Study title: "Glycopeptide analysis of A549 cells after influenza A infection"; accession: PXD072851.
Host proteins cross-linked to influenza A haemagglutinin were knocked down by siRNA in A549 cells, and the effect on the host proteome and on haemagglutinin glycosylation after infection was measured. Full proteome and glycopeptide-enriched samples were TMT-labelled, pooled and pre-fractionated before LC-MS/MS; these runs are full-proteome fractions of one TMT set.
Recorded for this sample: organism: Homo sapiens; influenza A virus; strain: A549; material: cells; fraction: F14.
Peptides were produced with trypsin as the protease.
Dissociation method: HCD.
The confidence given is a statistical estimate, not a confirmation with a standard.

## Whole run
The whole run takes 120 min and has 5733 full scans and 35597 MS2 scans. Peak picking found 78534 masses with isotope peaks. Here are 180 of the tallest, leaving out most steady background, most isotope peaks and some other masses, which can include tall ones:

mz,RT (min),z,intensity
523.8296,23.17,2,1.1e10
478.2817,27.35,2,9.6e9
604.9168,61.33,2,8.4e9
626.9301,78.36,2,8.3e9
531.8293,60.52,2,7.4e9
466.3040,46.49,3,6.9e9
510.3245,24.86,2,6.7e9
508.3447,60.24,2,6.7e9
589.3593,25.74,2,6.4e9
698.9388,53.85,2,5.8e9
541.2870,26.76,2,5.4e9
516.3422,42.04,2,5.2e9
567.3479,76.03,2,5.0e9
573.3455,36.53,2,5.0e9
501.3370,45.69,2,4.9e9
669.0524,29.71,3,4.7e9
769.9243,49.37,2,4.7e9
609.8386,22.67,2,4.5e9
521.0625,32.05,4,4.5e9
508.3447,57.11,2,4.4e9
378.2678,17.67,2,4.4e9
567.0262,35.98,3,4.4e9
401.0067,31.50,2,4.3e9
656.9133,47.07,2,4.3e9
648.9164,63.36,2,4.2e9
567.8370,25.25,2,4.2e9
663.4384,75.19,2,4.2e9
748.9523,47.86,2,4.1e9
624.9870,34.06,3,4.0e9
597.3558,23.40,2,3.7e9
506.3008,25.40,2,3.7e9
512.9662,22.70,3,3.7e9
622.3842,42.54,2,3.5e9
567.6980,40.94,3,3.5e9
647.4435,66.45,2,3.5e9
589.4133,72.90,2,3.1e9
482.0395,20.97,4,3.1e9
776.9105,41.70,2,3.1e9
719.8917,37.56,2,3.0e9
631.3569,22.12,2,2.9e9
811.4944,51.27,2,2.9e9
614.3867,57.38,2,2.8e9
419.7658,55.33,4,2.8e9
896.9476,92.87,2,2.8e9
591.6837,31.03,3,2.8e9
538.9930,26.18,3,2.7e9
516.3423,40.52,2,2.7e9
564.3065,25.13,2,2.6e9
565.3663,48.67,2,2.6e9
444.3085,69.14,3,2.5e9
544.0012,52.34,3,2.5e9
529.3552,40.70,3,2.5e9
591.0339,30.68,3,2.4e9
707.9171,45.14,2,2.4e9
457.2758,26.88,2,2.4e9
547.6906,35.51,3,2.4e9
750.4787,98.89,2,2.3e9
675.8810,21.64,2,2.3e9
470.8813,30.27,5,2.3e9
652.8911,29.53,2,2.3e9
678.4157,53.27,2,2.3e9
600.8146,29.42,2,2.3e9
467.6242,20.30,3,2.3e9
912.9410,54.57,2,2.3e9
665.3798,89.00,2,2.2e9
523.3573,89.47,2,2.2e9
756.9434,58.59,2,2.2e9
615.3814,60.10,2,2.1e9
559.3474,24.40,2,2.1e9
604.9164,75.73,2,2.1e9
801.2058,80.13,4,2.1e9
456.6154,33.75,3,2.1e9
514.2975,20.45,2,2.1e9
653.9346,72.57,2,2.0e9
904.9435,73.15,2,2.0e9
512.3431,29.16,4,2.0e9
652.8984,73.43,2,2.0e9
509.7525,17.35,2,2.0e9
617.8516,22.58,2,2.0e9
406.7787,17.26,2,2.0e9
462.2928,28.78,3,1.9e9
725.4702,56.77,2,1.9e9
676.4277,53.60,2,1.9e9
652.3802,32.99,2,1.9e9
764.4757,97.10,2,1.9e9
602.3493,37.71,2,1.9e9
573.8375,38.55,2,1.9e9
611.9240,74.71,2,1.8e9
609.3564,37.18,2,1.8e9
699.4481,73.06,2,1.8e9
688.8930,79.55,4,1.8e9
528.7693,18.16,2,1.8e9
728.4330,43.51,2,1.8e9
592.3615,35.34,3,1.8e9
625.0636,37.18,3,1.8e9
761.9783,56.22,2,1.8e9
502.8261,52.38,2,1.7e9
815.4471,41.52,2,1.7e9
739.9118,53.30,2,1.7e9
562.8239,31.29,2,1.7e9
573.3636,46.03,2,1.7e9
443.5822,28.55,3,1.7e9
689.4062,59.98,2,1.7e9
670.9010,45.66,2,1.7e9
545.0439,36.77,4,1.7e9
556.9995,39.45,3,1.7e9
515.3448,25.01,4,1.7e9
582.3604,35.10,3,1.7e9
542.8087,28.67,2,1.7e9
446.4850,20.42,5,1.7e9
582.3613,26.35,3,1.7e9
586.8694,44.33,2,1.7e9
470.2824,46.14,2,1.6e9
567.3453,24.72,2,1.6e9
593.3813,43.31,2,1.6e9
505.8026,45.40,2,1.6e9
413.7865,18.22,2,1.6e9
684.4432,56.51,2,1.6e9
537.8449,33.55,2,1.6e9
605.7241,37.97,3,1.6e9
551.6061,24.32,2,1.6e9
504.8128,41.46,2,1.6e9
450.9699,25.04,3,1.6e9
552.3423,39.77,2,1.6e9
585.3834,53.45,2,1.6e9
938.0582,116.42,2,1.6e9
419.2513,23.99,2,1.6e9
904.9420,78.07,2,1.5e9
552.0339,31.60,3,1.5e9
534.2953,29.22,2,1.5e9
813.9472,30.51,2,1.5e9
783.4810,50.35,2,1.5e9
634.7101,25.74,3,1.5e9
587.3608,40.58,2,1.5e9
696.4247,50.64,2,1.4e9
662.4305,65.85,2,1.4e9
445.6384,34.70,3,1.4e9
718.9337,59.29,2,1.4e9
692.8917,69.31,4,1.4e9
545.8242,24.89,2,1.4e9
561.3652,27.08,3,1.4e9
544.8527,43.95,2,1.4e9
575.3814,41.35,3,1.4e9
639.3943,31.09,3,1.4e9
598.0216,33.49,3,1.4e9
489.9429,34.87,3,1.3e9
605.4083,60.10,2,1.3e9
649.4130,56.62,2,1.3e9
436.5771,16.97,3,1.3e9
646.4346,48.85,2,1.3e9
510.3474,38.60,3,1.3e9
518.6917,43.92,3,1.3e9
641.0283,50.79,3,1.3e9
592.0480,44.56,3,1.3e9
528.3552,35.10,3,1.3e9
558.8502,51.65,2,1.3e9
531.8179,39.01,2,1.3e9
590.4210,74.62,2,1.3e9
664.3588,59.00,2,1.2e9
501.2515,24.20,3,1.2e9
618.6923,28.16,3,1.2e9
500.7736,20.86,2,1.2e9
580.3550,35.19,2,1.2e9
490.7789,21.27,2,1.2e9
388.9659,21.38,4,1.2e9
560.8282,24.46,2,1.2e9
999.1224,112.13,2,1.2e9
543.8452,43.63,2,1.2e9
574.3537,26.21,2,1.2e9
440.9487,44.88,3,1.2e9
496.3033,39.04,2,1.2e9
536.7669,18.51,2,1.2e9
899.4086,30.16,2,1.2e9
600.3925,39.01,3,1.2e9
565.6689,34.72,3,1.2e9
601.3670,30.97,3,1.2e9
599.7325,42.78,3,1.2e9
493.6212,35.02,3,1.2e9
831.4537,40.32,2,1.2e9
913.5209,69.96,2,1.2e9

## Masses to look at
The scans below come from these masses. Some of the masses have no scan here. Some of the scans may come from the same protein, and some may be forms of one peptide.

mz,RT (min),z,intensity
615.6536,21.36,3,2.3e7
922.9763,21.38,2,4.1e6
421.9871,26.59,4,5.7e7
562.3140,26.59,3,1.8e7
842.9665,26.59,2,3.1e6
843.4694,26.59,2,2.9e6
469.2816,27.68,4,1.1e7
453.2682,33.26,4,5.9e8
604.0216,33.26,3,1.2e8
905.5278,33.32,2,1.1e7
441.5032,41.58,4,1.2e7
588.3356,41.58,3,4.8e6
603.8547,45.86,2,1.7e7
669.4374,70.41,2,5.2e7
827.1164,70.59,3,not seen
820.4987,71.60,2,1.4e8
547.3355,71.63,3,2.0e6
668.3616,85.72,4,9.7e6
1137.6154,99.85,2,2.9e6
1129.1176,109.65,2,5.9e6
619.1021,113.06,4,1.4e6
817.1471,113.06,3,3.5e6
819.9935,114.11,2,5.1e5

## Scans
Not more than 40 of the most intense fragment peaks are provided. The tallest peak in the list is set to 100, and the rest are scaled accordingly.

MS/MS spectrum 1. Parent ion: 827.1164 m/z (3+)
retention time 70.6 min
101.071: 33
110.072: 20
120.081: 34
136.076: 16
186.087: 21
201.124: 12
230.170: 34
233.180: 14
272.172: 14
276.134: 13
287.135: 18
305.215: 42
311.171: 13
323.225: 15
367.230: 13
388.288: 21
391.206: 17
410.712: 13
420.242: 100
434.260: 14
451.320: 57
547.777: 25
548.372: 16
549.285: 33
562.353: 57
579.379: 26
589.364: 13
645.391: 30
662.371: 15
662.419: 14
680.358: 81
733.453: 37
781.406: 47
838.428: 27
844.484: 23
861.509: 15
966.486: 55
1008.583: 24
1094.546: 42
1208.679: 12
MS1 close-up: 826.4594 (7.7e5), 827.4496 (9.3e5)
Shortlist:
#1 (tmtpro)-DPYTGQQISLFQAM(ox)QK(tmtpro) 0.90
Ion assignments: b1 at 420.242, b3 at 680.358, y2-NH3 at 562.353, y1 at 451.320, b6 at 966.486, b4 at 781.406, b7 at 1094.546, tag ion at 305.215, y4-CH4SO at 733.453, imm(F) at 120.081, imm(Q) at 101.071, b5 at 838.428, y2 at 579.379, y6-CH4SO at 1008.583, internal GQ at 186.087, internal TGQ at 287.135, imm(Y) at 136.076, y5-CH4SO at 861.509, y3-CH4SO at 662.419, internal FQ at 276.134, internal IS at 201.124

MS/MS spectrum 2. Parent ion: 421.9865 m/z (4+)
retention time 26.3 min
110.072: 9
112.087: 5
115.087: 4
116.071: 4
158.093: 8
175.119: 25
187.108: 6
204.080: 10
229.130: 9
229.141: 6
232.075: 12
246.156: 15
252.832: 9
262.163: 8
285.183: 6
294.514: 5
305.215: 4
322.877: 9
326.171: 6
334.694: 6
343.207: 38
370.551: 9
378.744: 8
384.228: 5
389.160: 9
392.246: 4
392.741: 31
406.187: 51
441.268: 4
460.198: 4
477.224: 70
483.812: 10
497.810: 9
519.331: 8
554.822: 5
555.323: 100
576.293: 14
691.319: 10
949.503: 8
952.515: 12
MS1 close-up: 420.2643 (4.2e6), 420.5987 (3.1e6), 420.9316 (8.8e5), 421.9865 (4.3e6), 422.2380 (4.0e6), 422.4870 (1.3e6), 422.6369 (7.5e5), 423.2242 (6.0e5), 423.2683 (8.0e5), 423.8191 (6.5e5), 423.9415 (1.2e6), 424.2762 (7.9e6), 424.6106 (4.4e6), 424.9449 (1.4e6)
Shortlist:
#1 (tmtpro)-SHRVPLDVAC(cam)AR 0.99
Ion assignments: b7++ at 555.323, y4 at 477.224, y3 at 406.187, b3++ at 343.207, b4++ at 392.741, y1 at 175.119, y2 at 246.156, y5 at 576.293, internal AC(cam) at 232.075, internal AC(cam)-CO at 204.080, y6 at 691.319, y3-NH3 at 389.160, b7+++ at 370.551, imm(H) at 110.072, y2-NH3 at 229.130, b6++ at 497.810, b4+++ at 262.163, y1-NH3 at 158.093, b3-NH3++ at 334.694, internal PLD at 326.171, b3+++ at 229.141, b5+++ at 294.514, imm(R-NH3) at 112.087, b4-NH3++ at 384.228, b1 at 392.246, tag ion at 305.215, b5++ at 441.268, y4-NH3 at 460.198

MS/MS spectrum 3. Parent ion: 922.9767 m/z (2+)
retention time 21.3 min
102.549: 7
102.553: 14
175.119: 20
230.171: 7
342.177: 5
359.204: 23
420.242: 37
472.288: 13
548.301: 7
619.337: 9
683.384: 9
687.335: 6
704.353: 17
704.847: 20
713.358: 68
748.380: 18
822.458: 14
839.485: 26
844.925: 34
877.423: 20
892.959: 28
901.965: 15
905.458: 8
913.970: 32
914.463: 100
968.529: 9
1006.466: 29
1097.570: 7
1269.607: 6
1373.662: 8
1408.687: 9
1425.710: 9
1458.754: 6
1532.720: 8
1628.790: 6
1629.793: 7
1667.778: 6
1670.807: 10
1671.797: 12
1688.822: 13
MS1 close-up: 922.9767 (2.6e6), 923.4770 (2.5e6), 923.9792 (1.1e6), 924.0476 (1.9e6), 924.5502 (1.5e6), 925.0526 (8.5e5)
Shortlist:
#1 (tmtpro)-DQAEEEPNRIPSR 0.99
Ion assignments: precursor-NH3++ at 914.463, y12++ at 713.358, b1 at 420.242, precursor-H2O++ at 913.970, b6 at 1006.466, y7 at 839.485, y3 at 359.204, b5 at 877.423, y12-NH3++ at 704.847, y1 at 175.119, b4 at 748.380, y12-H2O++ at 704.353, y7-NH3 at 822.458, y4 at 472.288, y8 at 968.529, b3 at 619.337, y12 at 1425.710, y12-NH3 at 1408.687, b9 at 1373.662, b2 at 548.301, y9 at 1097.570, b9++ at 687.335, y3-NH3 at 342.177

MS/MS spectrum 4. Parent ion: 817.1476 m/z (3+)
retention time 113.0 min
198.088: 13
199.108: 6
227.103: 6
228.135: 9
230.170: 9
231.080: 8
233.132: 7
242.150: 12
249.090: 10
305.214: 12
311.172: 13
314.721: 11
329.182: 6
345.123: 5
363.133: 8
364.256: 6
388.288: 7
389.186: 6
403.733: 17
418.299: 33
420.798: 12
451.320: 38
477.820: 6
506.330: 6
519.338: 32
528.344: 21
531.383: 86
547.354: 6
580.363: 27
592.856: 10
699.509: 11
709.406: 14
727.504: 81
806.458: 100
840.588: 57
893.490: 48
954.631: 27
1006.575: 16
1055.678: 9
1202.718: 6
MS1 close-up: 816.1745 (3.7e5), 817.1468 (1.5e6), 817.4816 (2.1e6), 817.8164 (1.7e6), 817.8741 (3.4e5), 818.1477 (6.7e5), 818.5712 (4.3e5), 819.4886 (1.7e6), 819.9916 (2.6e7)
Shortlist:
#1 (tmtpro)-LLPVINTM(ox)LQLSPEEK(tmtpro) 0.99
Ion assignments: y4 at 806.458, b2 at 531.383, b4 at 727.504, b5 at 840.588, y5 at 893.490, y1 at 451.320, b1 at 418.299, y2 at 580.363, b6 at 954.631, y4++ at 403.733, y6 at 1006.575, y3 at 709.406, internal INT-H2O at 311.172, internal LQ at 242.150, tag ion at 305.214, a4 at 699.509, internal TM(ox) at 249.090, b7 at 1055.678, internal IN at 228.135, internal NTM(ox) at 363.133, internal TM(ox)-H2O at 231.080, internal INT at 329.182, internal PE at 227.103, internal M(ox)LQ at 389.186, internal PE-CO at 199.108, b8 at 1202.718, internal NTM(ox)-H2O at 345.123

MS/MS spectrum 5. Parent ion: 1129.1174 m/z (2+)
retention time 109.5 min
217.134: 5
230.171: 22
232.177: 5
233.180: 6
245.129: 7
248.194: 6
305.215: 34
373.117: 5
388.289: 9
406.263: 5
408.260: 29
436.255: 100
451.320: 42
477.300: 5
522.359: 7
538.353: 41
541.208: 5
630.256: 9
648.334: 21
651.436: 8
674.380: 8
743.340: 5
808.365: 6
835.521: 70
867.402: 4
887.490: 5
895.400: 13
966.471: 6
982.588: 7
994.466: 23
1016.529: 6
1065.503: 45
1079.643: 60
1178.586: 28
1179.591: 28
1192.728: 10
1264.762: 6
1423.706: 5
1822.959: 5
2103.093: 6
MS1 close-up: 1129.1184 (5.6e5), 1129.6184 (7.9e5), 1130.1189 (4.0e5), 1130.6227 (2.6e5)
Shortlist:
#1 (tmtpro)-MPDC(cam)SVALPFPSISK(tmtpro) 0.99
Ion assignments: b1 at 436.255, y5 at 835.521, y7 at 1079.643, b7 at 1065.503, y1 at 451.320, y2 at 538.353, tag ion at 305.215, a1 at 408.260, b8 isotope at 1179.591, b8 at 1178.586, b6 at 994.466, b3 at 648.334, b5 at 895.400, y8 at 1192.728, internal PDC(cam)SVA at 630.256, y3 at 651.436, internal PF at 245.129, y6 at 982.588, a6 at 966.471, b4 at 808.365, internal PDC(cam) at 373.117, internal PF-CO at 217.134, a5 at 867.402

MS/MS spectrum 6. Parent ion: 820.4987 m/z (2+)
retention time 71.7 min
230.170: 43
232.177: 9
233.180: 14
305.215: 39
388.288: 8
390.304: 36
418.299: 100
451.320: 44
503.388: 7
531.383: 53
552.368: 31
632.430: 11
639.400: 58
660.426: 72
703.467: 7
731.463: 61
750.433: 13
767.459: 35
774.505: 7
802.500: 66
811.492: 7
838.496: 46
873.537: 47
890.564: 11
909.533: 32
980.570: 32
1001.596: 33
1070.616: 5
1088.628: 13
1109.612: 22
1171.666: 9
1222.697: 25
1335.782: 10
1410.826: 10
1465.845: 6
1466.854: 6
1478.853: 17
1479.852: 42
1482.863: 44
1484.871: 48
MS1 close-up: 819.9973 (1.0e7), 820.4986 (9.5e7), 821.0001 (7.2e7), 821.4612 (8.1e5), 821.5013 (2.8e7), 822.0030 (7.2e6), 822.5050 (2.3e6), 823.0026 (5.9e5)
Shortlist:
#1 (tmtpro)-LLEAAAQSTK(tmtpro) 0.99
Ion assignments: b1 at 418.299, b3 at 660.426, b5 at 802.500, b4 at 731.463, y3 at 639.400, b2 at 531.383, b6 at 873.537, y5 at 838.496, y1 at 451.320, tag ion at 305.215, a1 at 390.304, y4 at 767.459, b7 at 1001.596, y7 at 980.570, y6 at 909.533, y2 at 552.368, y9 at 1222.697, y8 at 1109.612, b8 at 1088.628, y4-NH3 at 750.433, a3 at 632.430, b9-H2O at 1171.666, precursor-H2O++ at 811.492, a4 at 703.467, a2 at 503.388, a5 at 774.505, b8-H2O at 1070.616

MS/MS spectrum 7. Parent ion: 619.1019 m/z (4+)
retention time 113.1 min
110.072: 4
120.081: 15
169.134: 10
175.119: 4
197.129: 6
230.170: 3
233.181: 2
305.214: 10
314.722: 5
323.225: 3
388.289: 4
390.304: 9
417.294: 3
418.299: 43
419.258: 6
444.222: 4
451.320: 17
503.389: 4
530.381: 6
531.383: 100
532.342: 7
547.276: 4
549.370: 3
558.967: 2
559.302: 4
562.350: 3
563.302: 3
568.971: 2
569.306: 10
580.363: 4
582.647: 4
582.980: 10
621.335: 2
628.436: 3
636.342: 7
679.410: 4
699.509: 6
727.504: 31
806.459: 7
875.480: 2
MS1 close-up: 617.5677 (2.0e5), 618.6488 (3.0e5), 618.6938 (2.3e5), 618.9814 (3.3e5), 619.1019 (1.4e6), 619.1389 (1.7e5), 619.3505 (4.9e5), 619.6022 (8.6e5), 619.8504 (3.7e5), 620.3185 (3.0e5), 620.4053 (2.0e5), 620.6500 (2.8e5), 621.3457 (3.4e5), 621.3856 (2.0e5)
Shortlist:
#1 (tmtpro)-LLPVINTM(ox)LQLSPEEK(tmtpro), carrying an aluminium ion in place of three protons (+23.958 Da) at an undetermined site 0.40
Ion assignments: b2 at 531.383, b1 at 418.299, b4 at 727.504, y1 at 451.320, tag ion at 305.214, internal PV-CO at 169.134, a1 at 390.304, y8++ at 636.342, a4 at 699.509, internal PV at 197.129, y2 at 580.363, a2 at 503.389, b3 at 628.436, y2-H2O at 562.350

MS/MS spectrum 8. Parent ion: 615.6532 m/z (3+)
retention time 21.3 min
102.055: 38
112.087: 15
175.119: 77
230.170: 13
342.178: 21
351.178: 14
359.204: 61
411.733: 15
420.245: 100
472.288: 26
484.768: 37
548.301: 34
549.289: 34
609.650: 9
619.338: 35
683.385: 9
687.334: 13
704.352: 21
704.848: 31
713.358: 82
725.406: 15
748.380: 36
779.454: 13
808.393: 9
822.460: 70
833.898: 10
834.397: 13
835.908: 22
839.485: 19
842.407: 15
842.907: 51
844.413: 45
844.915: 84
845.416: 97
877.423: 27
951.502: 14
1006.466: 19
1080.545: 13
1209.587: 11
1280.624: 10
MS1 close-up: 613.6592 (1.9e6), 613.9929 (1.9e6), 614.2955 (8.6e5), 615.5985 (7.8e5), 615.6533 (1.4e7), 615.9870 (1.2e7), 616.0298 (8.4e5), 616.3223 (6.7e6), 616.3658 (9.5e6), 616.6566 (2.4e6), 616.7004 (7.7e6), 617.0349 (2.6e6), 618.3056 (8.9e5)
The same neutral mass as scan 3, at another charge and at about the same time. Recurring here: that scan's b5, b6, b9++, y1, y3, y4, y7 and y12++.
Shortlist:
#1 (tmtpro)-DQAEEEPNRIPSR 0.99
Ion assignments: b1 at 420.245, y12++ at 713.358, y1 at 175.119, y7-NH3 at 822.460, y3 at 359.204, imm(E) at 102.055, y8++ at 484.768, b4 at 748.380, b3 at 619.338, y9++ at 549.289, b2 at 548.301, y12-NH3++ at 704.848, b5 at 877.423, y4 at 472.288, y12-H2O++ at 704.352, y3-NH3 at 342.178, b6 at 1006.466, y7 at 839.485, y7-NH3++ at 411.733, y6-NH3 at 725.406, imm(R-NH3) at 112.087, y8-NH3 at 951.502, y9-NH3 at 1080.545, b9++ at 687.334, y10-NH3 at 1209.587, y11-NH3 at 1280.624, precursor-H2O+++ at 609.650

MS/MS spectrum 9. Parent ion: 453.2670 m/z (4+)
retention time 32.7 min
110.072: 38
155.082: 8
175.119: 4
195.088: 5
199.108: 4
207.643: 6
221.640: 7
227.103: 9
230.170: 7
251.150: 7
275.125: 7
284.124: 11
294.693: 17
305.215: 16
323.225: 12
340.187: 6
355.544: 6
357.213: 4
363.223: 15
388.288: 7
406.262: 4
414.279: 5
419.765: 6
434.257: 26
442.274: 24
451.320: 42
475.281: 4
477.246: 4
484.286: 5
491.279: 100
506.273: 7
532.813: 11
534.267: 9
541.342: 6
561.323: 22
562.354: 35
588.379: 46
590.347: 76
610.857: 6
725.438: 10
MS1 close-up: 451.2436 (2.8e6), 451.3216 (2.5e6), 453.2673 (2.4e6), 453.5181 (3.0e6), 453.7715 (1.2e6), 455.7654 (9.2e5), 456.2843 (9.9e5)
Shortlist:
#1 (tmtpro)-EGVVGPELHHK(tmtpro) 0.99
Ion assignments: b2 at 491.279, b3 at 590.347, y2 at 588.379, y1 at 451.320, imm(H) at 110.072, a3 at 562.354, b1 at 434.257, y7++ at 561.323, y2++ at 294.693, tag ion at 305.215, y3++ at 363.223, y6++ at 532.813, internal GPE at 284.124, y3 at 725.438, internal PE at 227.103, internal GP at 155.082, internal HH at 275.125, internal LH at 251.150, internal PEL at 340.187, y4++ at 419.765, y8++ at 610.857, y6+++ at 355.544, y5++ at 484.286, y5-H2O++ at 475.281, a1 at 406.262, internal PE-CO at 199.108, internal PELH at 477.246

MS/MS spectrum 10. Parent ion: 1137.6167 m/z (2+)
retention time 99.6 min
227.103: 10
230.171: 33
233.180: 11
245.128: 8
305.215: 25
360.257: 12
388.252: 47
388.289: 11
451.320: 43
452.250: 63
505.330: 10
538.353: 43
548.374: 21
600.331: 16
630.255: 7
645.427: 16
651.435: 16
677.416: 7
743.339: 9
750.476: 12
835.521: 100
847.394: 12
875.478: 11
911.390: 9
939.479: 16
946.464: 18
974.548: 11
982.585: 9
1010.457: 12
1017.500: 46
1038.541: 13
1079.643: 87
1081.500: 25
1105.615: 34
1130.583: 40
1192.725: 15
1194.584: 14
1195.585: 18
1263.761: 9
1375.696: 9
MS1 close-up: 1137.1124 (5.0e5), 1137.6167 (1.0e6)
Shortlist:
#1 (tmtpro)-M(ox)PDC(cam)SVALPFPSISK(tmtpro) isolated at M+1 0.99
Ion assignments: y5 at 835.521, y7 at 1079.643, b1 at 452.250, b7-CH4SO at 1017.500, y1 at 451.320, y2 at 538.353, b8-CH4SO at 1130.583, tag ion at 305.215, b7 at 1081.500, b6-CH4SO at 946.464, b8 isotope at 1195.585, y3 at 651.435, b3-CH4SO at 600.331, y8 at 1192.725, b8 at 1194.584, b5-CH4SO at 847.394, b6 at 1010.457, y6 at 982.585, b5 at 911.390, y9 at 1263.761, internal PF at 245.128, internal PDC(cam)SVA at 630.255

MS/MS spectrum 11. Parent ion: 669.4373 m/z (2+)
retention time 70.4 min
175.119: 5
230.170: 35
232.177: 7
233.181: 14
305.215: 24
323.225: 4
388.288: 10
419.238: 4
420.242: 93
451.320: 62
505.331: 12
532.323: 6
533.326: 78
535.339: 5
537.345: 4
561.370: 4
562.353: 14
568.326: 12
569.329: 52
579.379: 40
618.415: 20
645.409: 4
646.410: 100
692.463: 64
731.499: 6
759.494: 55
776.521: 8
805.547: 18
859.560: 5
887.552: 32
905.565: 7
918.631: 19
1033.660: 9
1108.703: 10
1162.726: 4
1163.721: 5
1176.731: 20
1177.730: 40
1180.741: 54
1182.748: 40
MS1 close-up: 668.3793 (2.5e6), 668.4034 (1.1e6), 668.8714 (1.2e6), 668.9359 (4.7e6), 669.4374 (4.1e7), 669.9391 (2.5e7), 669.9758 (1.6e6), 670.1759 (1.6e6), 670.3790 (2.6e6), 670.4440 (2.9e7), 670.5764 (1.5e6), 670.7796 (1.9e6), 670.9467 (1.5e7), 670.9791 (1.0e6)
Shortlist:
#1 (tmtpro)-DLIGIAK(tmtpro) 0.45
#2 (tmtpro)-DLLGALK(tmtpro) 0.05
#3 (tmtpro)-DILGALK(tmtpro) 0.05
Ion assignments (top candidate): b3 at 646.410, b1 at 420.242, b2 at 533.326, y4 at 692.463, y1 at 451.320, b6 at 887.552, tag ion at 305.215, a3 at 618.415, y6 at 918.631, y5 at 805.547, a2 at 505.331, a6 at 859.560

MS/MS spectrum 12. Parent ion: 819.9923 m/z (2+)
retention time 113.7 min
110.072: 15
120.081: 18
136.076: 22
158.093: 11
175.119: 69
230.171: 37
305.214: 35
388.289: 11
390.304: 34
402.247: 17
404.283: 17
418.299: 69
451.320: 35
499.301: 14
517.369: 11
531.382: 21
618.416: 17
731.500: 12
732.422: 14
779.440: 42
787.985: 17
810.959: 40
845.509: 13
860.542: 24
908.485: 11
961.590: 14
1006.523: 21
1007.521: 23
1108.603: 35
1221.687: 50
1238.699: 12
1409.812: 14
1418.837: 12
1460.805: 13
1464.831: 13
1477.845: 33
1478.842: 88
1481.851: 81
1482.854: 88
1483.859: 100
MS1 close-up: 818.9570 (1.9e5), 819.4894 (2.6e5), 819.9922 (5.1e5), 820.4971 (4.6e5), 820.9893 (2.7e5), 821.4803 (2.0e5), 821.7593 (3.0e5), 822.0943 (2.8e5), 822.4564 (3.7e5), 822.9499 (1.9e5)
Shortlist:
#1 (tmtpro)-IISLETYNLLR 0.99
Ion assignments: b1 at 418.299, y1 at 175.119, y10 at 1221.687, y6 at 779.440, y9 at 1108.603, tag ion at 305.214, a1 at 390.304, b5 at 860.542, imm(Y) at 136.076, b2 at 531.382, b3 at 618.416, b6 at 961.590, b4 at 731.500, b8 at 1238.699, y1-NH3 at 158.093, y7 at 908.485

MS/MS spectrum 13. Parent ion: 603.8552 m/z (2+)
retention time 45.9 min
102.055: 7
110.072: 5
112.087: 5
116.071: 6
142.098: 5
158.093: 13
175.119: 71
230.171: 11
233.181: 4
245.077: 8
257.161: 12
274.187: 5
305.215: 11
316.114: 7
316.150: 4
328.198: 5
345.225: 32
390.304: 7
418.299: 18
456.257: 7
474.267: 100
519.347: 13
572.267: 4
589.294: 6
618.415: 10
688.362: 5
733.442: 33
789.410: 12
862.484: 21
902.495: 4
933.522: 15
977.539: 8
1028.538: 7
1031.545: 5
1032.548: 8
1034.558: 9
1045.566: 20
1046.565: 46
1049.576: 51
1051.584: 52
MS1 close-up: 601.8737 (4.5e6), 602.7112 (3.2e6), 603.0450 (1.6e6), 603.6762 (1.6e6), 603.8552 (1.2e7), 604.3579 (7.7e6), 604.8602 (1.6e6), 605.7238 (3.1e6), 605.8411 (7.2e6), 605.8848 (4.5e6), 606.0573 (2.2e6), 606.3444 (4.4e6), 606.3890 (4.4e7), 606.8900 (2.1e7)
Shortlist:
#1 (tmtpro)-LTVDEAVR 0.99
Ion assignments: y4 at 474.267, y1 at 175.119, b4 at 733.442, y3 at 345.225, b5 at 862.484, b1 at 418.299, b6 at 933.522, b2 at 519.347, y1-NH3 at 158.093, y2-NH3 at 257.161, y7 at 789.410, tag ion at 305.215, b3 at 618.415, internal DE at 245.077, a1 at 390.304, imm(E) at 102.055, internal DEA at 316.114, y4-H2O at 456.257, y5 at 589.294, y6 at 688.362, y3-NH3 at 328.198, y2 at 274.187, imm(R-NH3) at 112.087, y5-NH3 at 572.267, internal TVD at 316.150

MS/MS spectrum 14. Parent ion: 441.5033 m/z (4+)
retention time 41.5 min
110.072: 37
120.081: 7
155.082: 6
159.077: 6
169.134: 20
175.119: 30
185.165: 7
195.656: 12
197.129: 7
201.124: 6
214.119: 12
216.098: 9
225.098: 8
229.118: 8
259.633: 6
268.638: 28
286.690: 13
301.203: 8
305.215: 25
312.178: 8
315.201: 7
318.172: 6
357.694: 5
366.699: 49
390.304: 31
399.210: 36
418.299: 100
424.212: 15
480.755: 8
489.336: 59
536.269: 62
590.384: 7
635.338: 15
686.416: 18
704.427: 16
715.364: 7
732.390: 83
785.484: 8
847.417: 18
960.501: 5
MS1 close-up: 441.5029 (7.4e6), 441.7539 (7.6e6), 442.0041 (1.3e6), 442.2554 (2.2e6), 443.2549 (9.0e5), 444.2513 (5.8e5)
Shortlist:
#1 (tmtpro)-IATGGVIDPVHSHR 0.99
Ion assignments: b1 at 418.299, y6 at 732.390, y4 at 536.269, b2 at 489.336, y6++ at 366.699, imm(H) at 110.072, y3 at 399.210, a1 at 390.304, y1 at 175.119, y4++ at 268.638, tag ion at 305.215, internal PV-CO at 169.134, b5-H2O at 686.416, y7 at 847.417, b5 at 704.427, y5 at 635.338, y7++ at 424.212, internal GGV at 214.119, internal TGG at 216.098, y2 at 312.178, y8++ at 480.755, b6-H2O at 785.484, internal ID at 229.118, internal HS at 225.098, b3 at 590.384, internal PV at 197.129, y6-NH3 at 715.364, y4-H2O++ at 259.633, internal TG at 159.077, internal ID-CO at 201.124, y5++ at 318.172, y8 at 960.501, y6-H2O++ at 357.694

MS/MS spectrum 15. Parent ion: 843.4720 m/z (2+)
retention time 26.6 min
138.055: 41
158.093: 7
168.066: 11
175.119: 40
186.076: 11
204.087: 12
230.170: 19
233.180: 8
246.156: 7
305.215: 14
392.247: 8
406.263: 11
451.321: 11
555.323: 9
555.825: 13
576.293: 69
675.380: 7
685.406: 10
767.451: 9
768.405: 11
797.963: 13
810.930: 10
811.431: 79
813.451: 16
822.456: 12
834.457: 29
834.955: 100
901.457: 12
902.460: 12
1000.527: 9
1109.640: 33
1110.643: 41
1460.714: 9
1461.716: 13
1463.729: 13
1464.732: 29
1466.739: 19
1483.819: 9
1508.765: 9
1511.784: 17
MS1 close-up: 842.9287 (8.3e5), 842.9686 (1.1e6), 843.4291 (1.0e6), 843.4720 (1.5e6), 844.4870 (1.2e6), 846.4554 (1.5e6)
Shortlist:
#1 (tmtpro)-SHRVPLDVAC(cam)AR isolated at M+1 0.99
Ion assignments: precursor-NH3++ isotope at 834.955, y5 at 576.293, b7 isotope at 1110.643, y1 at 175.119, b7 at 1109.640, precursor-NH3++ at 834.457, tag ion at 305.215, b7++ isotope at 555.825, y8 at 901.457, y8 isotope at 902.460, b3 at 685.406, b7++ at 555.323, b4-NH3 at 767.451, y9 at 1000.527, b1 at 392.247, y2 at 246.156, y1-NH3 at 158.093

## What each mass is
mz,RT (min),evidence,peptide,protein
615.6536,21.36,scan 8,(tmtpro)-DQAEEEPNRIPSR,MDC1
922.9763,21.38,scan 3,(tmtpro)-DQAEEEPNRIPSR,MDC1
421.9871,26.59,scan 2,(tmtpro)-SHRVPLDVAC(cam)AR,PLEC
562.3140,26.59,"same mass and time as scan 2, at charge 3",(tmtpro)-SHRVPLDVAC(cam)AR,PLEC
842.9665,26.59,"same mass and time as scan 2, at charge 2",(tmtpro)-SHRVPLDVAC(cam)AR,PLEC
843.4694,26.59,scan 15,(tmtpro)-SHRVPLDVAC(cam)AR isolated at M+1,PLEC
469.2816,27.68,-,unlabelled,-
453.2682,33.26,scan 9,(tmtpro)-EGVVGPELHHK(tmtpro),PLEC
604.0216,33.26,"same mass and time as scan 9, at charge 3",(tmtpro)-EGVVGPELHHK(tmtpro),PLEC
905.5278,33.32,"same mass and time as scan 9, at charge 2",(tmtpro)-EGVVGPELHHK(tmtpro),PLEC
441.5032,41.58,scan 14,(tmtpro)-IATGGVIDPVHSHR,PLEC (or a close relative)
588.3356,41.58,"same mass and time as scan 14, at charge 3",(tmtpro)-IATGGVIDPVHSHR,PLEC (or a close relative)
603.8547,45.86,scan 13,(tmtpro)-LTVDEAVR,PLEC
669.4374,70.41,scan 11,(tmtpro)-DLIGIAK(tmtpro) (only a guess),-
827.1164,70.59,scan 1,(tmtpro)-DPYTGQQISLFQAM(ox)QK(tmtpro),PLEC (or a close relative)
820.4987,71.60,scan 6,(tmtpro)-LLEAAAQSTK(tmtpro),PLEC
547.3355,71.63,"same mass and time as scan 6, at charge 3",(tmtpro)-LLEAAAQSTK(tmtpro),PLEC
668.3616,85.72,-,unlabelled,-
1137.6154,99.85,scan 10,(tmtpro)-M(ox)PDC(cam)SVALPFPSISK(tmtpro) isolated at M+1,MDC1
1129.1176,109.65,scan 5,(tmtpro)-MPDC(cam)SVALPFPSISK(tmtpro),MDC1
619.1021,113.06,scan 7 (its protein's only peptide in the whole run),(tmtpro)-LLPVINTM(ox)LQLSPEEK(tmtpro) with an aluminium ion in place of three protons (+23.958 Da) (unlocalised) (only a guess),"RGPD4 (or a close relative), if the peptide is right (rests on one peptide)"
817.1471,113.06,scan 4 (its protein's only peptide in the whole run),(tmtpro)-LLPVINTM(ox)LQLSPEEK(tmtpro),RGPD4 (or a close relative) (rests on one peptide)
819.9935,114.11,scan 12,(tmtpro)-IISLETYNLLR,PLEC

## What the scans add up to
- Scans 1, 2, 6, 9, 12, 13, 14 and 15: 7 peptides of Plectin (PLEC, Q15149). These scans cover residues 2893-2903, 2916-2931, 2947-2960, 3213-3220, 3286-3297, 3794-3804 and 4600-4609 of its 4684 residues. 2 of the peptides could also come from a close relative.
- Scans 3, 5, 8 and 10: 2 peptides of Mediator of DNA damage checkpoint protein 1 (MDC1, Q14676). These scans cover residues 59-73 and 1867-1879 of its 2089 residues.